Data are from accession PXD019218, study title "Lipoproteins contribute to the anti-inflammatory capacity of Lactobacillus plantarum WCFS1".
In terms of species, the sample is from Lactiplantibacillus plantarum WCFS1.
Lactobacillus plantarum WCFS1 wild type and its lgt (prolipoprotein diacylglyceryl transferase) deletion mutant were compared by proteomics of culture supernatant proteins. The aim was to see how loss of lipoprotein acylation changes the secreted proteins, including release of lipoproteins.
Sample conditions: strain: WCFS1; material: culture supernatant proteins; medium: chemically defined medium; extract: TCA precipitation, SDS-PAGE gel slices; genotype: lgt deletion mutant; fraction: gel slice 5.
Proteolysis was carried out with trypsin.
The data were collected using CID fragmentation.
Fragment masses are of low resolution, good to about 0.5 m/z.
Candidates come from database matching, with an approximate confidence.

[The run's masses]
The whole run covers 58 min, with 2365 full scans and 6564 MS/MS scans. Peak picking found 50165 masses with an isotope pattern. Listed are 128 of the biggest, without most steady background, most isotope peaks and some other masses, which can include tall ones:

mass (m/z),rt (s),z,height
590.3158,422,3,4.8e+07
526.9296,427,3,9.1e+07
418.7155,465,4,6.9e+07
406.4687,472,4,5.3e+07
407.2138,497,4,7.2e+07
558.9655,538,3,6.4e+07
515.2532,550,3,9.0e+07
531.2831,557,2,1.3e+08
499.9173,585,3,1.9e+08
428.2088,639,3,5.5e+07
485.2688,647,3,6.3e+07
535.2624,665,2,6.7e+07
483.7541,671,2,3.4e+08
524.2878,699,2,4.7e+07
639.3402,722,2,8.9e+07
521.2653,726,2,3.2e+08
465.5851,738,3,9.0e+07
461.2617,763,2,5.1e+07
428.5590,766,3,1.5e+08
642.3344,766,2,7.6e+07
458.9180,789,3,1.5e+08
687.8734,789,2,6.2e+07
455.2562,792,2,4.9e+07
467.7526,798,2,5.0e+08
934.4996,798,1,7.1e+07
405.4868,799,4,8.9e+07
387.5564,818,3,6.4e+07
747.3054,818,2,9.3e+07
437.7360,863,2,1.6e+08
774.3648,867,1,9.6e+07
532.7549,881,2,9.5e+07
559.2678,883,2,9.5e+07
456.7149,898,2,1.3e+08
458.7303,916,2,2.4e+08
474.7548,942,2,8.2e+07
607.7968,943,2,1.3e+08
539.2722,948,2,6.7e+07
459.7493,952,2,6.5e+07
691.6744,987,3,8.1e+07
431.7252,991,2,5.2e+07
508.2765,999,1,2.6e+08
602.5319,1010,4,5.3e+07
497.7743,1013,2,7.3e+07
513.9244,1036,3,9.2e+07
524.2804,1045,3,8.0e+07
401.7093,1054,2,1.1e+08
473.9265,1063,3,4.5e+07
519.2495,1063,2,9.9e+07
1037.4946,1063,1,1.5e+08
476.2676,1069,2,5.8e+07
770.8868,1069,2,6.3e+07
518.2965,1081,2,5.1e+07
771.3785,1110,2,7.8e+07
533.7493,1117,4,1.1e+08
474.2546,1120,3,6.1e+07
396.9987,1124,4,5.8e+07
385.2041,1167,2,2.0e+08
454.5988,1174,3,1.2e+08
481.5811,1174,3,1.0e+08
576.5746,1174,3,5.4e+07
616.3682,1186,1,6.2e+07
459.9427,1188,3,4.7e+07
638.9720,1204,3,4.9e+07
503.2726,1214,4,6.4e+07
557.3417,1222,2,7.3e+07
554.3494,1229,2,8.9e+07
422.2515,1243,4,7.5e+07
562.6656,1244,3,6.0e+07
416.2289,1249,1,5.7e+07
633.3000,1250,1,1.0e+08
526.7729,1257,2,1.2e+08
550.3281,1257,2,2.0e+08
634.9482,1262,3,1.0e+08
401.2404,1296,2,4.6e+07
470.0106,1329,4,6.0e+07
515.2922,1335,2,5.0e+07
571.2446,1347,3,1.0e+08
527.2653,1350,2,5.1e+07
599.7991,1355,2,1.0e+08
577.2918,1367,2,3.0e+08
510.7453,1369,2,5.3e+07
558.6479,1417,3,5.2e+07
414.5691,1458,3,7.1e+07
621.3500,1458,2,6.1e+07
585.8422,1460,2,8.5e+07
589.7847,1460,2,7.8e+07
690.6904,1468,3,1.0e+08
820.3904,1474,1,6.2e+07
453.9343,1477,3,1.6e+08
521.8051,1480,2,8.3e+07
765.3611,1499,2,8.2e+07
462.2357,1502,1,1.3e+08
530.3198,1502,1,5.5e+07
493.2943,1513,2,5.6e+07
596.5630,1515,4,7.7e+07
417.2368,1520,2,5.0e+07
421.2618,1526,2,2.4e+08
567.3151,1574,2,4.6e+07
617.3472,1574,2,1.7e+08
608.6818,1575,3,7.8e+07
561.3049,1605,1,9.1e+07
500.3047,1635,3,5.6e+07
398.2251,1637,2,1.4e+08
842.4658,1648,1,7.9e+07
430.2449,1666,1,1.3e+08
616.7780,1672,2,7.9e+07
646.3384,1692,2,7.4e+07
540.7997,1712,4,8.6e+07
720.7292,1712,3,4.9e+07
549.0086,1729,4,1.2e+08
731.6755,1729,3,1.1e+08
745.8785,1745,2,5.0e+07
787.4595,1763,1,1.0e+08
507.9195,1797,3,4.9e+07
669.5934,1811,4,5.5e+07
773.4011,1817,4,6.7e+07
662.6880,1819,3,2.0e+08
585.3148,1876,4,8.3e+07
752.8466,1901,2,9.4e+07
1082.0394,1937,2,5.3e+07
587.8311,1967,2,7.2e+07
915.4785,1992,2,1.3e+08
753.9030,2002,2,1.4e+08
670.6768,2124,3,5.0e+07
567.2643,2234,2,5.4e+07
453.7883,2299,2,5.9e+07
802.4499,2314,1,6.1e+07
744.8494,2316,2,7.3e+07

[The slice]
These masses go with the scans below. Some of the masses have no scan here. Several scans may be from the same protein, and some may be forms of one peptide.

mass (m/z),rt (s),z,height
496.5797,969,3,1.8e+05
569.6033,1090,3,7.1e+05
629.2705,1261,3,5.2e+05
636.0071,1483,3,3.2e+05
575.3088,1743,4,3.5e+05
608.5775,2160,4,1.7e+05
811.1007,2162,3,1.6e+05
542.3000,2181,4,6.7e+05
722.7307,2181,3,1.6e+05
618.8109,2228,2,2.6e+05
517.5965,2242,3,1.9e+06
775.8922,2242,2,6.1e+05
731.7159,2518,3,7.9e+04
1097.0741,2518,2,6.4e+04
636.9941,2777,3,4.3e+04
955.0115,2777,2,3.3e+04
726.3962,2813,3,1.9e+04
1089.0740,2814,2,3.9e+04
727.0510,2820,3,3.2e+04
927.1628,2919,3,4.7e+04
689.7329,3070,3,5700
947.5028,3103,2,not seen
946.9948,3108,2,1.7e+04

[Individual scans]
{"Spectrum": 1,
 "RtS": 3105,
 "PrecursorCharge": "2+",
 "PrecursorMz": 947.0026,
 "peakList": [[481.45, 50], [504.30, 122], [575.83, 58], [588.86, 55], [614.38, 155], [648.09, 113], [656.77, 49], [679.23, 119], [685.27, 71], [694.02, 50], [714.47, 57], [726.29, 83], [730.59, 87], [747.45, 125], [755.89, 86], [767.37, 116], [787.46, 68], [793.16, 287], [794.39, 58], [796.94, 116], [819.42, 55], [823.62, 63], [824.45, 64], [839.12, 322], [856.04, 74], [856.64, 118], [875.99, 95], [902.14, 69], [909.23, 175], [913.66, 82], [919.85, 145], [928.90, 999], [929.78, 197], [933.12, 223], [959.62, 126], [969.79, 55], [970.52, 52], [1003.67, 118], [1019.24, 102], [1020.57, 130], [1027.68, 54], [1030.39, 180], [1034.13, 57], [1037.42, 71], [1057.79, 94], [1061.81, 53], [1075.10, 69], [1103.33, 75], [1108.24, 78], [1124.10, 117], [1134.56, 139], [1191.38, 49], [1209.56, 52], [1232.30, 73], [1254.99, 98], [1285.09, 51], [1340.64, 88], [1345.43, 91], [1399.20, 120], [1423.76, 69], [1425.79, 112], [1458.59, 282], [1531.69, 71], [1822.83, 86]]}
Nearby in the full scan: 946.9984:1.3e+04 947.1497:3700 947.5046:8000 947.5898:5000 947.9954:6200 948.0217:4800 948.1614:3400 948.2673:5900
Labelled peaks: 1209.56 y11, 856.64 b9, 1003.67 b10 +F, 1020.57 y9-NH3, 839.12 y16-H2O 2+, 767.37 b8-H2O
Shortlist: {"VVPGMSLTAFQTLLTSNN": "fairly high"}

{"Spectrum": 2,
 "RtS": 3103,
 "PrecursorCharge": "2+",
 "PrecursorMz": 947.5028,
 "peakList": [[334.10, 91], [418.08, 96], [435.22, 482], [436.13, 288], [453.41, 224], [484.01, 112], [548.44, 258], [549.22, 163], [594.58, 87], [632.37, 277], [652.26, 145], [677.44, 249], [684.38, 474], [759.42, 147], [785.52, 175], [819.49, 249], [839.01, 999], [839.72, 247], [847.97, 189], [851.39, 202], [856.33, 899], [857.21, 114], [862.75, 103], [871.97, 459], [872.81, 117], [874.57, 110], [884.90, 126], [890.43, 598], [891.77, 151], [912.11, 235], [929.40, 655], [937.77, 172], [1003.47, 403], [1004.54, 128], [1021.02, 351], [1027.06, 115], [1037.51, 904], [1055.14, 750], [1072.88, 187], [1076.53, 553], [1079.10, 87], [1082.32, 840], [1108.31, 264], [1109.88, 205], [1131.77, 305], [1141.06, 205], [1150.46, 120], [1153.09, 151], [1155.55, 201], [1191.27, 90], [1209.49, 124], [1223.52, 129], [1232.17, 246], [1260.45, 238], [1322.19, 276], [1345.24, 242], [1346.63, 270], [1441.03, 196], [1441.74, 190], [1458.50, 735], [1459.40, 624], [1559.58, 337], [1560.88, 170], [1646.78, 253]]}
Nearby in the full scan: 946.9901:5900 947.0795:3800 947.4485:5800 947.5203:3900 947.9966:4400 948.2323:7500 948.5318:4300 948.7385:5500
Labelled peaks: 334.10 y3 +SNN, 435.22 y4 +T, 548.44 y5 +L, 890.43 y8 +QTL, 1037.51 y9 +F, 1108.31 y10 +A, 1209.49 y11 +T, 484.01 b5, 684.38 b7 +SL, 785.52 b8 +T, 856.33 b9 +A, 1003.47 b10 +F, 1131.77 b11 +Q, 1559.58 b15, 1646.78 b16 +S, 418.08 y4-NH3, 1441.74 b14-NH3, 937.77 parent-H2O 2+, 857.21 b9 isotope, 1004.54 b10 isotope
Shortlist: {"VVPGMSLTAFQTLLTSNN with an M+1 precursor": "high"}

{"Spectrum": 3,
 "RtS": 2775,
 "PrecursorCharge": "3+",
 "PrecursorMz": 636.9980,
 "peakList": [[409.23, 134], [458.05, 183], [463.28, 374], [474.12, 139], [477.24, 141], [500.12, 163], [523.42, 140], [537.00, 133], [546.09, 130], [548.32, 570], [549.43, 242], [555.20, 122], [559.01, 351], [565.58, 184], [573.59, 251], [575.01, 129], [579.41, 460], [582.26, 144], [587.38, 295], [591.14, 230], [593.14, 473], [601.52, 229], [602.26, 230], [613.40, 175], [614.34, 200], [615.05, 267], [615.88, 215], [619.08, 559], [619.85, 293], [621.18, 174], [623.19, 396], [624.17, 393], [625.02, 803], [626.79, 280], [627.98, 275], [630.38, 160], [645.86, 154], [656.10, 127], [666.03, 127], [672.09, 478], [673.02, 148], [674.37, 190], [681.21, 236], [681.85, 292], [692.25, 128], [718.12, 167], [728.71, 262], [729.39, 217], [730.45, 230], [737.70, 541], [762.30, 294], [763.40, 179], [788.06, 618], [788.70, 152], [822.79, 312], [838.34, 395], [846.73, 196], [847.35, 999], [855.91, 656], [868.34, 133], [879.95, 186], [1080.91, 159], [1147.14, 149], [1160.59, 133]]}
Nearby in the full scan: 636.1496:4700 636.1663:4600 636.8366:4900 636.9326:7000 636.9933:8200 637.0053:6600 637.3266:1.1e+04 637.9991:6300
Labelled peaks: 548.32 y5, 762.30 y7 +TL, 500.12 b5, 587.38 b6 +S, 625.02 b12 2+, 737.70 b14 2+ +LL, 788.70 b15 2+ +T, 549.43 y5 isotope, 763.40 y7 isotope
Shortlist: {"VVPGM(ox)SLTAFQTLLTSNN": "low"}

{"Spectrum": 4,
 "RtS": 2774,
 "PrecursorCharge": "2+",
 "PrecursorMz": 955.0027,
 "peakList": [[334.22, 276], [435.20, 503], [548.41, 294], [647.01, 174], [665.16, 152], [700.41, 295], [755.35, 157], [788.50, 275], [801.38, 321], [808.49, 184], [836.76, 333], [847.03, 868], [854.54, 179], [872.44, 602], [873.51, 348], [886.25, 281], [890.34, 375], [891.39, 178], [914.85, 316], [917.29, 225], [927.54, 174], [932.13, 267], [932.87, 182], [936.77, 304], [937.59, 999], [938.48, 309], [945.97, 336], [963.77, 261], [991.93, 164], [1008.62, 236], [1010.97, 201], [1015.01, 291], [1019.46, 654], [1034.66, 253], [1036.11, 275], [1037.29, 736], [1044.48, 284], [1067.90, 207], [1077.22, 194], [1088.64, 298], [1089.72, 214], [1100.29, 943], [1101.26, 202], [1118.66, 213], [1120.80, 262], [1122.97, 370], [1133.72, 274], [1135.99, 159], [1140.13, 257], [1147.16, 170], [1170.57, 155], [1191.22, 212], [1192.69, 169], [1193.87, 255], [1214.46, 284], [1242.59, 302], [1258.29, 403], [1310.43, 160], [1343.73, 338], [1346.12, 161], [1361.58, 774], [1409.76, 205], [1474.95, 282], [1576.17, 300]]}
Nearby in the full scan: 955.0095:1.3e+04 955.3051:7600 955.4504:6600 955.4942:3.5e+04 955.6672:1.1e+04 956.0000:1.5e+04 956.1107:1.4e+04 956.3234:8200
Labelled peaks: 334.22 y3 +SNN, 435.20 y4 +T, 548.41 y5 +L, 890.34 y8 +QTL, 1037.29 y9 +F, 1409.76 y13, 700.41 b7, 801.38 b8 +T, 872.44 b9 +A, 1019.46 b10 +F, 1361.58 b13 +QTL, 1474.95 b14 +L, 854.54 b9-H2O, 1343.73 b13-H2O, 945.97 parent-H2O 2+, 873.51 b9 isotope, 891.39 y8 isotope
Shortlist: {"VVPGM(ox)SLTAFQTLLTSNN": "fairly high"}

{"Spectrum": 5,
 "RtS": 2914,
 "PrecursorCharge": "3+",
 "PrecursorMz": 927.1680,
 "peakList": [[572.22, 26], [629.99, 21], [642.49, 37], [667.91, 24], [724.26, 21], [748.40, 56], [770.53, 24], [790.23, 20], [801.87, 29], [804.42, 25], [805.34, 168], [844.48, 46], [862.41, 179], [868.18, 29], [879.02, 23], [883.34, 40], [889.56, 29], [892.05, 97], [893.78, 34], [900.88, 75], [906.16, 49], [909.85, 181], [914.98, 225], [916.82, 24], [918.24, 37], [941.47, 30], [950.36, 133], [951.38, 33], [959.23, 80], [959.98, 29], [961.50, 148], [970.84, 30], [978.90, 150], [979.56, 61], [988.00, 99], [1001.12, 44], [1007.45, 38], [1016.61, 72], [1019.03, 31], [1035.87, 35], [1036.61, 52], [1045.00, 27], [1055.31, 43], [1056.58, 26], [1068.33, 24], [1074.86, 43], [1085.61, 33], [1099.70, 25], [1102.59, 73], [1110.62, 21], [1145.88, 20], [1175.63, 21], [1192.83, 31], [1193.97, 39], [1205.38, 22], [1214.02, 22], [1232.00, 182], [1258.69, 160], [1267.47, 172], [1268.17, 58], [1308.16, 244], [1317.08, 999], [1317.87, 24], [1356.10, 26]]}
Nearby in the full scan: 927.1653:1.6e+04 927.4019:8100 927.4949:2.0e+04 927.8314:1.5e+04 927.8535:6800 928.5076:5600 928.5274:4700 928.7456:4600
Labelled peaks: 748.40 y8, 805.34 y9 +G, 862.41 y10 +G, 961.50 y11 +V, 1175.63 y13 +TI, 909.85 b18 2+, 988.00 b20 2+ +VG, 1102.59 b23 2+ +GGD, 1232.00 b26 2+ +STA, 1267.47 b27 2+ +A, 1317.08 b28 2+ +V, 1056.58 y12-H2O, 1308.16 b28-H2O 2+, 1258.69 b27-H2O 2+ or y14-H2O
Shortlist: {"GTLEIGKFLGTLSDATTIVGGGDSTAAVK": "high"}

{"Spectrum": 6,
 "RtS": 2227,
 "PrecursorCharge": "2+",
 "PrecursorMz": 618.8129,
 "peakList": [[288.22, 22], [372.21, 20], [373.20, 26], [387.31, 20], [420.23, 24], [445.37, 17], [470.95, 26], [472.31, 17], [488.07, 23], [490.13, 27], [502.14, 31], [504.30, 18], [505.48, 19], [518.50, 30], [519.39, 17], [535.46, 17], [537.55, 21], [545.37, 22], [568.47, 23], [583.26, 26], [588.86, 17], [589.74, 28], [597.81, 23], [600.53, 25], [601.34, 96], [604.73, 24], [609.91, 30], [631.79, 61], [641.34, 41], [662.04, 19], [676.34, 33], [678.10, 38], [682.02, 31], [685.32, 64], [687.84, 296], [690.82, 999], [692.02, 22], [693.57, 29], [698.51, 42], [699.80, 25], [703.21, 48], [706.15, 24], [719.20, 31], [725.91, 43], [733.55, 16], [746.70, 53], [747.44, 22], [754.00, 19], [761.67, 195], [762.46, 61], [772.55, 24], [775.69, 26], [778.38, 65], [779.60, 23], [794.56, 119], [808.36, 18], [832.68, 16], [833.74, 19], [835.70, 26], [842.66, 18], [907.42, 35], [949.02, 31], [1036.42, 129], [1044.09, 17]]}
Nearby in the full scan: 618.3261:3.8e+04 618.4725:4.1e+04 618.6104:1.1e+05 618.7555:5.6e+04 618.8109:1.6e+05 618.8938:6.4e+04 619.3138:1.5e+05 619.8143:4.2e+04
Labelled peaks: 288.22 y2 +LR, 502.14 y4 +DV, 778.38 y6 +FE, 907.42 y7 +E, 1036.42 y8 +E
Shortlist: {"SIEEFEDVLR": "high"}

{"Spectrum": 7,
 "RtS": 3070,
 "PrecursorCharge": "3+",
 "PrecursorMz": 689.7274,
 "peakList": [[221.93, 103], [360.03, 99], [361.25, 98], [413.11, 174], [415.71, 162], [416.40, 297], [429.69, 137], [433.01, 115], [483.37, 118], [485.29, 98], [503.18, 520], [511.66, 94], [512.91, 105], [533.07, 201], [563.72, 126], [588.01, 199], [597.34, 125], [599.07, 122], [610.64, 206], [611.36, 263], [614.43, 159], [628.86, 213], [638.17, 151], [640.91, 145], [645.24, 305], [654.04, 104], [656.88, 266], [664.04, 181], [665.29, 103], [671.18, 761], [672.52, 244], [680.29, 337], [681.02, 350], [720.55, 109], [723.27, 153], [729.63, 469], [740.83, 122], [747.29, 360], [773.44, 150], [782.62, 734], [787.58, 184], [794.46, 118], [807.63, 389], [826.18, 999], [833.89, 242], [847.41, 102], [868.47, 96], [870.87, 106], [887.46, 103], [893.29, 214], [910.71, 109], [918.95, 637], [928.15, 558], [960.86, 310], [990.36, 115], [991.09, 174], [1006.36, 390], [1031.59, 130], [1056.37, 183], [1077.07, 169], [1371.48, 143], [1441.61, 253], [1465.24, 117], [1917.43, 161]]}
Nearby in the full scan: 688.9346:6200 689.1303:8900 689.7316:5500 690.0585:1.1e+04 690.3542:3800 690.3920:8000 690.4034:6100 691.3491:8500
Labelled peaks: 416.40 y4, 503.18 y5 +S, 645.24 y7 +AA, 773.44 y8 +Q, 990.36 y10 +GC(cam), 588.01 y12 2+ +LA, 729.63 y15 2+ +LGL, 928.15 y20 2+, 723.27 b8, 893.29 b10 +GL, 1006.36 b11 +L, 747.29 b16 2+, 782.62 b17 2+ +A, 826.18 b18 2+ +S, 910.71 b20 2+ +PA, 960.86 b21 2+ +T, 485.29 y5-H2O, 833.89 y18-H2O 2+, 918.95 y20-H2O 2+
Shortlist: {"VLGLGVALGLLAGC(cam)QAASPATK": "fairly high"}

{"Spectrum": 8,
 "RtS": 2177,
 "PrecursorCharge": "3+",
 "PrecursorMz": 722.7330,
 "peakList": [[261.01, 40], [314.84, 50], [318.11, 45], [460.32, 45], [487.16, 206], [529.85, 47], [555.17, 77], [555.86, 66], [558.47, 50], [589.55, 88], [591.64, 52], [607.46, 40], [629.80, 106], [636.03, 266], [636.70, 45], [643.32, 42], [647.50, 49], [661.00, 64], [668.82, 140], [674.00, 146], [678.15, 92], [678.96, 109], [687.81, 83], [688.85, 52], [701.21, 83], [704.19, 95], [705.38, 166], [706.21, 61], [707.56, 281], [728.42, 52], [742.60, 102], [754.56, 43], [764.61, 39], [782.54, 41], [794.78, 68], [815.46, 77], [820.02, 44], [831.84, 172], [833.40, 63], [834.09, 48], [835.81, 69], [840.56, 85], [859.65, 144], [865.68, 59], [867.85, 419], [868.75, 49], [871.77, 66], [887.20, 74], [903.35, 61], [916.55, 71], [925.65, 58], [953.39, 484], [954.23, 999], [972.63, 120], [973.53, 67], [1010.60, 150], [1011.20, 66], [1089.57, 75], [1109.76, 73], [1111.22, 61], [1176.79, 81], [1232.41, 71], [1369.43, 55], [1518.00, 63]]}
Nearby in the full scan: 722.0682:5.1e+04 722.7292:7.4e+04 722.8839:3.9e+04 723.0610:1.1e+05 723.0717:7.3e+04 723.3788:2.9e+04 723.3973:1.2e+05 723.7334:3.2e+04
Labelled peaks: 558.47 y6, 728.42 y8 +VA, 972.63 y10 +PF, 487.16 y10 2+, 1109.76 y11 +H, 782.54 y15 2+, 831.84 y16 2+ +V, 867.85 y17 2+ +A, 953.39 y19 2+ +GD, 636.03 y19 3+, 261.01 b2 +FL, 318.11 b3 +G, 674.00 y20 3+ or b20 3+, 973.53 y10 isotope
Shortlist: {"FLGDAVDNPKHPFVAILGGAK": "high"}

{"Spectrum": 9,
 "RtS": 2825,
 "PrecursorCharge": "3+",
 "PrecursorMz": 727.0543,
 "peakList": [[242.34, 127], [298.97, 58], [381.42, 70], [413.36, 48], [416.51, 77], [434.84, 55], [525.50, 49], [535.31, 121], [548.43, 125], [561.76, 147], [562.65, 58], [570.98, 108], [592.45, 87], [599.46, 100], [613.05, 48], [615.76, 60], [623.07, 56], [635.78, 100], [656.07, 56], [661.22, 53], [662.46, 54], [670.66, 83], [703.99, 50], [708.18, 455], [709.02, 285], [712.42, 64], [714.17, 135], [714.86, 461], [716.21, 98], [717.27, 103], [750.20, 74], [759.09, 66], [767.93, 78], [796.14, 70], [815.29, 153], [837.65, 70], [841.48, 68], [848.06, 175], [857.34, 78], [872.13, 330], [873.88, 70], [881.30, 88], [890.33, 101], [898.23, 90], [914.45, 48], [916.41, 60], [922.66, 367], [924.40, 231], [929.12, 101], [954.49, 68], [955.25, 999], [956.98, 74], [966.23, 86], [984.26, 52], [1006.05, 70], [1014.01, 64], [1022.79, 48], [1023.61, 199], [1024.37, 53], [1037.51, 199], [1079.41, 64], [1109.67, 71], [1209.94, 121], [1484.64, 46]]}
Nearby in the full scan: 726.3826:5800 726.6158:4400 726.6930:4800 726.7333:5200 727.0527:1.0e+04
Labelled peaks: 548.43 y5, 661.22 y6 +L, 890.33 y8 +QT, 1037.51 y9 +F, 242.34 b4 2+, 535.31 b10 2+, 570.98 b11 2+ +A, 708.18 b13 2+ +FQ, 759.09 b14 2+ +T, 815.29 b15 2+ +L, 872.13 b16 2+ +L, 922.66 b17 2+ +T, 966.23 b18 2+ +S, 561.76 b11-H2O 2+, 635.78 b12-H2O 2+ or b12-NH3 2+
Shortlist: {"QRVVPGMSLTAFQTLLTSNN with an M+2 precursor": "fairly high"}

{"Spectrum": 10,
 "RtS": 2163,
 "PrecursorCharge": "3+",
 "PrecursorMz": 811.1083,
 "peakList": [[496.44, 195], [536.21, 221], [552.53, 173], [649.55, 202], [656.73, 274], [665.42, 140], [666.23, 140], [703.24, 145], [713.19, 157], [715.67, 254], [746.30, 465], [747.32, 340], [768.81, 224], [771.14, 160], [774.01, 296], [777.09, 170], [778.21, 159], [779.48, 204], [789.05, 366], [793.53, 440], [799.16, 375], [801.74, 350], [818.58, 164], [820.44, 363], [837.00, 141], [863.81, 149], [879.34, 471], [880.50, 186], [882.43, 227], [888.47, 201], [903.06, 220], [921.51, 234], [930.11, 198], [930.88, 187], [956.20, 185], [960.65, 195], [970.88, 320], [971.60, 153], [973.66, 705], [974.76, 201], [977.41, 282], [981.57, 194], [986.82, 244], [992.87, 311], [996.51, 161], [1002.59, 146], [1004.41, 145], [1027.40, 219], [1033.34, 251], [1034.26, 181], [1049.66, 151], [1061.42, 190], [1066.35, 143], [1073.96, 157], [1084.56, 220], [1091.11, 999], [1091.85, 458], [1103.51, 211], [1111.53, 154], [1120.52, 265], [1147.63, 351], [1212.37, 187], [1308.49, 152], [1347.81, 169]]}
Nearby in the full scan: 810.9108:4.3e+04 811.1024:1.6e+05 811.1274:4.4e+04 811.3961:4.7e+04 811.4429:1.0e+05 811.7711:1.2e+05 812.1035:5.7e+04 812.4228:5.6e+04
Labelled peaks: 536.21 y5, 649.55 y6 +L, 879.34 y8 +TE, 1120.52 y10 +QL, 1347.81 y12 +QV, 977.41 y17 2+, 1091.11 y19 2+ +DL, 1147.63 y20 2+ +L, 820.44 b7, 921.51 b8 +T, 1084.56 b9 +Y, 1212.37 b10 +Q, 777.09 b13 2+ +VQL, 818.58 b14-H2O 2+, 880.50 y8 isotope
Shortlist: {"HLDLNNLTYQVQLTELSSSKK": "high"}

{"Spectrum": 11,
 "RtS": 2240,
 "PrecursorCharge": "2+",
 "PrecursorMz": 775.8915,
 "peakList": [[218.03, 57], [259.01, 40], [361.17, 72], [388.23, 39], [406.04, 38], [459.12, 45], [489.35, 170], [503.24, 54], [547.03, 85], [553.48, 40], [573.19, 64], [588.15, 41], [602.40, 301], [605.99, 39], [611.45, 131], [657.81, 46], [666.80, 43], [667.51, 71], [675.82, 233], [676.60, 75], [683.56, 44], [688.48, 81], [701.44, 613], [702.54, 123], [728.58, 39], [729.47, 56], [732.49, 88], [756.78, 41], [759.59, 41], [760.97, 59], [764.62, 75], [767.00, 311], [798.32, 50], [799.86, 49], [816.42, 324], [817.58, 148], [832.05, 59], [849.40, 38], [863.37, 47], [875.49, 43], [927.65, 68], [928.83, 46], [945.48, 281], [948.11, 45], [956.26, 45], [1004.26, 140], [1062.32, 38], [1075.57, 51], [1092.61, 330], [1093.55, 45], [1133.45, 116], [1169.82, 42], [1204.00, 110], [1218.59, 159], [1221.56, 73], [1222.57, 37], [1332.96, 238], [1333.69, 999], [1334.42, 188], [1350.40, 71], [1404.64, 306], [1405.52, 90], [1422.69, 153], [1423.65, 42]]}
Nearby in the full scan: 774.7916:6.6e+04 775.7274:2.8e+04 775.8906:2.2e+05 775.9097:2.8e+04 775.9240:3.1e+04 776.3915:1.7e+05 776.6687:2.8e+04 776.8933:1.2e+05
Compared with scan 6, this peptide measures about 314.16 Da heavier. Shifted by that mass: scan 6's y2 to 602.40 (y5 here), y4 to 816.42 (y7 here), y6 to 1092.61 (y9 here), y7 to 1221.56 (y10 here).
Labelled peaks: 218.03 y2 +AK, 489.35 y4 +RD, 602.40 y5 +L, 701.44 y6 +V, 816.42 y7 +D, 945.48 y8 +E, 1092.61 y9 +F, 547.03 y9 2+, 1221.56 y10 +E, 611.45 y10 2+, 675.82 y11 2+ +E, 732.49 y12 2+ +I, 459.12 b4, 1218.59 b10, 1333.69 b11 +D, 1404.64 b12 +A, 683.56 y6-H2O, 1075.57 y9-NH3, 588.15 b5-H2O, 767.00 parent-H2O 2+, 702.54 y6 isotope, 817.58 y7 isotope, 1093.55 y9 isotope, 1222.57 y10 isotope, 1405.52 b12 isotope
Shortlist: {"SIEEFEDVLRDAK": "high"}

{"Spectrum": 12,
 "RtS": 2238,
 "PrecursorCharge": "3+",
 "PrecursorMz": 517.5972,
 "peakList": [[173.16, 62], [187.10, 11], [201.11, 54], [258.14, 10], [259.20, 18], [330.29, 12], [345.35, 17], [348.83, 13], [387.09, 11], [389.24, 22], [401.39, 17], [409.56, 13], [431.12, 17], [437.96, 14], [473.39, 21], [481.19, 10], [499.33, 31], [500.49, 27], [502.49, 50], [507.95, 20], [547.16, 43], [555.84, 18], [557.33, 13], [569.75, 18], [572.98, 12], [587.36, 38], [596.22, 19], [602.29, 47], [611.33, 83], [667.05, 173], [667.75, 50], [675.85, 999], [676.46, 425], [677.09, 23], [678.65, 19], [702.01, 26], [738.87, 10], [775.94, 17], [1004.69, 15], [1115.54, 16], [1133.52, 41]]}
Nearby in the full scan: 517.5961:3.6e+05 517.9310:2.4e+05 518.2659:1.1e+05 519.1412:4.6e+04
Same neutral mass as scan 11, at another charge and at about the same time. Recurring here: scan 11's y9 2+, y10 2+ and y11 2+.
Labelled peaks: 473.39 y8 2+, 547.16 y9 2+ +F, 611.33 y10 2+ +E, 675.85 y11 2+ +E, 173.16 a2, 667.05 y11-H2O 2+ or b11 2+
Shortlist: {"SIEEFEDVLRDAK": "high"}

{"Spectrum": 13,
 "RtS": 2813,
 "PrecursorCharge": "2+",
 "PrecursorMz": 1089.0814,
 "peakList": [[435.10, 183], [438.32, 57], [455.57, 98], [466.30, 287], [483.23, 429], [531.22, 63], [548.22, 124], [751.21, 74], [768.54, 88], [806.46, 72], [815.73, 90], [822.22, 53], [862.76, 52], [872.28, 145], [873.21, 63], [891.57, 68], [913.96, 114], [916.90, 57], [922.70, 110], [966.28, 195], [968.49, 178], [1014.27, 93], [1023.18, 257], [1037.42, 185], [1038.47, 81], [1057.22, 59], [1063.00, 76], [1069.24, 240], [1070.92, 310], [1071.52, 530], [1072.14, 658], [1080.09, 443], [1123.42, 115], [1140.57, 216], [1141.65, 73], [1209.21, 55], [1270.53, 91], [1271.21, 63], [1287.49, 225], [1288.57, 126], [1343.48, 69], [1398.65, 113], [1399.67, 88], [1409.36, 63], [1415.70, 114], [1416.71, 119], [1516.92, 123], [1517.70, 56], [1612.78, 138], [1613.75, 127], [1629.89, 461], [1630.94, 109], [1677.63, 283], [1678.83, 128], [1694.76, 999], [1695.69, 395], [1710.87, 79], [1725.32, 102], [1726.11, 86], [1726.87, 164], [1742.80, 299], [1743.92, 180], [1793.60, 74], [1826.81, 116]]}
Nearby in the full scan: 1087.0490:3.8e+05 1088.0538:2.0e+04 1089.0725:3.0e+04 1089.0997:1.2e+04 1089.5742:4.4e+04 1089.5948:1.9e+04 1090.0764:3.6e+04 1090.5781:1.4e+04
Relative to scan 4, this peptide measures about 268.16 Da heavier. Recurring here: that scan's y4, y5 and y9. Moved by the same mass: scan 4's b7 to 968.49 (b9 here), b9 to 1140.57 (b11 here), b10 to 1287.49 (b12 here), b13 to 1629.89 (b15 here), b14 to 1742.80 (b16 here).
Labelled peaks: 435.10 y4, 548.22 y5 +L, 1037.42 y9, 1694.76 y16, 483.23 b4, 768.54 b7 +PGM, 968.49 b9 +SL, 1140.57 b11 +TA, 1287.49 b12 +F, 1415.70 b13 +Q, 1629.89 b15 +TL, 1742.80 b16 +L, 922.70 b17 2+ +T, 1023.18 b19 2+ +SN, 531.22 y5-NH3, 466.30 b4-NH3, 751.21 b7-NH3, 1123.42 b11-NH3, 1270.53 b12-NH3, 1398.65 b13-NH3, 1612.78 b15-NH3, 1826.81 b17-NH3, 872.28 y8-H2O or b16 2+, 1080.09 parent-H2O 2+, 1038.47 y9 isotope, 1141.65 b11 isotope, 1288.57 b12 isotope, 1399.67 b13-NH3 isotope, 1416.71 b13 isotope, 1613.75 b15-NH3 isotope, 1630.94 b15 isotope, 1695.69 y16 isotope, 1743.92 b16 isotope
Shortlist: {"QRVVPGMSLTAFQTLLTSNN": "high"}

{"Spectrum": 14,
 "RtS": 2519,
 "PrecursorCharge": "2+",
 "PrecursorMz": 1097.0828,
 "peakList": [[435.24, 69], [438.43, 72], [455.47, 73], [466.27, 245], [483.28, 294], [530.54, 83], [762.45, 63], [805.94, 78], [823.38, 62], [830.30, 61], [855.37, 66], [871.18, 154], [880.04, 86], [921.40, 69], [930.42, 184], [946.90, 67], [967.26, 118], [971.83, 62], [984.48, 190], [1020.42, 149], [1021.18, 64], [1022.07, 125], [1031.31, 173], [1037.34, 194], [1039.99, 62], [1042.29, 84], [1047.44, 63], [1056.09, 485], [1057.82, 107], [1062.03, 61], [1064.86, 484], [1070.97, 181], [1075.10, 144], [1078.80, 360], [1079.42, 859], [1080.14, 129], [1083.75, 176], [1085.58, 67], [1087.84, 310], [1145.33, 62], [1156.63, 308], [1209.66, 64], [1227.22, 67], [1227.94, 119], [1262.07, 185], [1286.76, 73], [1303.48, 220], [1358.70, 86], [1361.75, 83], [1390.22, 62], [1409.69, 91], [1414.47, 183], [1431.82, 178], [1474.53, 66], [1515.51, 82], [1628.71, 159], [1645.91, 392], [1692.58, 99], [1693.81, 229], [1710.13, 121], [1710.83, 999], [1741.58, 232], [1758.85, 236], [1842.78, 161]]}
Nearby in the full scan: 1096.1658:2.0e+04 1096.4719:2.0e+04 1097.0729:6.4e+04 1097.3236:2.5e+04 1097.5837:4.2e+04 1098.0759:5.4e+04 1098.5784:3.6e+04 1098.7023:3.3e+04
Relative to scan 13, this peptide measures about 16.00 Da heavier. Shared peaks include that scan's b4, y4 and y9. Shifted by that mass: that scan's b9 to 984.48, b11 to 1156.63, b12 to 1303.48, b13 to 1431.82, b15 to 1645.91.
Labelled peaks: 435.24 y4, 762.45 y7 +TLL, 1037.34 y9 +FQ, 1209.66 y11 +TA, 1409.69 y13 +SL, 1710.83 y16 +PGM(ox), 483.28 b4, 984.48 b9, 1085.58 b10 +T, 1156.63 b11 +A, 1303.48 b12 +F, 1431.82 b13 +Q, 1645.91 b15 +TL, 823.38 b15 2+, 1758.85 b16 +L, 880.04 b16 2+, 1031.31 b19 2+ +TSN, 1020.42 y9-NH3, 1693.81 y16-NH3, 466.27 b4-NH3, 1286.76 b12-NH3, 1628.71 b15-NH3, 455.47 a4, 871.18 b8 or b16-H2O 2+, 1087.84 parent-H2O 2+
Shortlist: {"QRVVPGM(ox)SLTAFQTLLTSNN": "fairly high"}

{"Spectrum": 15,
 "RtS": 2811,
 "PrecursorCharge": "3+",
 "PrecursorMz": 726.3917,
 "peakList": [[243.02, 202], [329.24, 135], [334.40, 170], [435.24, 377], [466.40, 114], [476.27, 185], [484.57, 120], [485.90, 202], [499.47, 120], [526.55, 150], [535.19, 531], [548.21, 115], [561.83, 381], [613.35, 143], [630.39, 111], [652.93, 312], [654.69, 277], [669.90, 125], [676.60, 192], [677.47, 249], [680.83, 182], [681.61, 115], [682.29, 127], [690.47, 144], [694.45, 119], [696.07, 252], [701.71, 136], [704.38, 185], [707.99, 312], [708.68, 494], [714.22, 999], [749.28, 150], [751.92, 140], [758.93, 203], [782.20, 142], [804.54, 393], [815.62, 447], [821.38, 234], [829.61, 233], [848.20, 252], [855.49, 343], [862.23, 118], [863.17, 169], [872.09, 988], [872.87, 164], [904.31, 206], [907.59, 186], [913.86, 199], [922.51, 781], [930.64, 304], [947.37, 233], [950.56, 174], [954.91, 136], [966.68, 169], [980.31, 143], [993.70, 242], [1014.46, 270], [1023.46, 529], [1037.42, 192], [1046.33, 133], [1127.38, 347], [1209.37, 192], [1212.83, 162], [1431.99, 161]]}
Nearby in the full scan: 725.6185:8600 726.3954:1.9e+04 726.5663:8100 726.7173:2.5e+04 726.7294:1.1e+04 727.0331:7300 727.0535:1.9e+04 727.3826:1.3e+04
The same neutral mass as scan 13, in a different charge state and at about the same time. The peaks in common include that scan's b17 2+, b19 2+, y4, y5 and y9.
Labelled peaks: 435.24 y4, 548.21 y5 +L, 1037.42 y9, 855.49 b8, 535.19 b10 2+ +LT, 708.68 b13 2+ +AFQ, 758.93 b14 2+ +T, 815.62 b15 2+ +L, 872.09 b16 2+ +L, 922.51 b17 2+ +T, 1023.46 b19 2+ +SN, 950.56 b9-H2O, 561.83 b11-H2O 2+, 863.17 b16-H2O 2+
Shortlist: {"QRVVPGMSLTAFQTLLTSNN": "high"}

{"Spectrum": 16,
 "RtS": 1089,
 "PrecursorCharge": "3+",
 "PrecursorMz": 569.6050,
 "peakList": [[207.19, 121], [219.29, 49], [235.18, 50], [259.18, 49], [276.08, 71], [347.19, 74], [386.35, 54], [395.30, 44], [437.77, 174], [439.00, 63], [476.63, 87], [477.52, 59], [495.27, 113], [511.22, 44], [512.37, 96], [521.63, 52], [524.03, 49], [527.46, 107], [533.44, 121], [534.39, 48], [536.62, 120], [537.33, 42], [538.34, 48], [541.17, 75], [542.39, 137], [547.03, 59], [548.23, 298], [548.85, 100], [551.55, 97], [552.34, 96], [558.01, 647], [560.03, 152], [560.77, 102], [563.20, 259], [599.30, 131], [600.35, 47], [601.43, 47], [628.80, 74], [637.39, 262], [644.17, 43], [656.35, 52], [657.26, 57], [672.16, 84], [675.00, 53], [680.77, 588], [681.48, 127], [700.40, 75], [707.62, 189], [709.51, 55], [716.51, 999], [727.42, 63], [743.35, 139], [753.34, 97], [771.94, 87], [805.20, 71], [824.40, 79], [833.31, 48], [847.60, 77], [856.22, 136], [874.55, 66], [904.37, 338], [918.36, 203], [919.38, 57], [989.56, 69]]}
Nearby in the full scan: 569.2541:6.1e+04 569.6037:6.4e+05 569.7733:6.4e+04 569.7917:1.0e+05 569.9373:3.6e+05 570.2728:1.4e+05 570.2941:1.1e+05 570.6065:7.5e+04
Labelled peaks: 512.37 y4, 599.30 y5 +S, 727.42 y6 +Q, 874.55 y7 +F, 437.77 y7 2+, 989.56 y8 +D, 637.39 y11 2+ +GNI, 680.77 y12 2+ +S, 716.51 y13 2+ +A, 276.08 b2 +M(ox)Q, 347.19 b3 +A, 833.31 b8, 495.27 y8 2+ or y4-NH3, 600.35 y5 isotope
Shortlist: {"M(ox)QASGNIDFQSHTVR": "high"}

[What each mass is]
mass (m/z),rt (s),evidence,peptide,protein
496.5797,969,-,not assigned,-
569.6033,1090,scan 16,M(ox)QASGNIDFQSHTVR,"Prophage P2a protein 59 extracellular polysaccharide deacetylase, lipid-anchored (F9UQT8)"
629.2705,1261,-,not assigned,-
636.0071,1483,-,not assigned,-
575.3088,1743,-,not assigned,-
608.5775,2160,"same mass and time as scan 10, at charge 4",HLDLNNLTYQVQLTELSSSKK,"Prophage P2a protein 59 extracellular polysaccharide deacetylase, lipid-anchored (F9UQT8)"
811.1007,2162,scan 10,HLDLNNLTYQVQLTELSSSKK,"Prophage P2a protein 59 extracellular polysaccharide deacetylase, lipid-anchored (F9UQT8)"
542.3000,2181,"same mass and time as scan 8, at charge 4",FLGDAVDNPKHPFVAILGGAK,pgk
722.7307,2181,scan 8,FLGDAVDNPKHPFVAILGGAK,pgk
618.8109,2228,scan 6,SIEEFEDVLR,pgk
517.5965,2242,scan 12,SIEEFEDVLRDAK,pgk
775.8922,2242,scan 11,SIEEFEDVLRDAK,pgk
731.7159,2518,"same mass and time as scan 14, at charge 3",QRVVPGM(ox)SLTAFQTLLTSNN,"Prophage P2a protein 59 extracellular polysaccharide deacetylase, lipid-anchored (F9UQT8)"
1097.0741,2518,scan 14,QRVVPGM(ox)SLTAFQTLLTSNN,"Prophage P2a protein 59 extracellular polysaccharide deacetylase, lipid-anchored (F9UQT8)"
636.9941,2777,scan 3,VVPGM(ox)SLTAFQTLLTSNN (uncertain),"Prophage P2a protein 59 extracellular polysaccharide deacetylase, lipid-anchored (F9UQT8), if the peptide is right"
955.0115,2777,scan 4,VVPGM(ox)SLTAFQTLLTSNN,"Prophage P2a protein 59 extracellular polysaccharide deacetylase, lipid-anchored (F9UQT8)"
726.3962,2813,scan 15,QRVVPGMSLTAFQTLLTSNN,"Prophage P2a protein 59 extracellular polysaccharide deacetylase, lipid-anchored (F9UQT8)"
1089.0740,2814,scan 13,QRVVPGMSLTAFQTLLTSNN,"Prophage P2a protein 59 extracellular polysaccharide deacetylase, lipid-anchored (F9UQT8)"
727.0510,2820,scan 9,QRVVPGMSLTAFQTLLTSNN with an M+2 precursor,"Prophage P2a protein 59 extracellular polysaccharide deacetylase, lipid-anchored (F9UQT8)"
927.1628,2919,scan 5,GTLEIGKFLGTLSDATTIVGGGDSTAAVK,pgk
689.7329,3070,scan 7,VLGLGVALGLLAGC(cam)QAASPATK,"Prophage P2a protein 59 extracellular polysaccharide deacetylase, lipid-anchored (F9UQT8)"
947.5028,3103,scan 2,VVPGMSLTAFQTLLTSNN with an M+1 precursor,"Prophage P2a protein 59 extracellular polysaccharide deacetylase, lipid-anchored (F9UQT8)"
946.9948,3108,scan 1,VVPGMSLTAFQTLLTSNN,"Prophage P2a protein 59 extracellular polysaccharide deacetylase, lipid-anchored (F9UQT8)"

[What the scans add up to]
- Scans 1, 2, 4, 7, 9, 10, 13, 14, 15 and 16: 5 peptides of Prophage P2a protein 59 extracellular polysaccharide deacetylase, lipid-anchored (lp_2397, F9UQT8). These scans cover residues 9-30, 173-208 and 264-283 of its 283 residues. Scan 3 may belong here too.
- Scans 5, 6, 8, 11 and 12: 4 peptides of Phosphoglycerate kinase (pgk, Q88YH5). These scans cover residues 187-207, 305-317 and 336-364 of its 400 residues.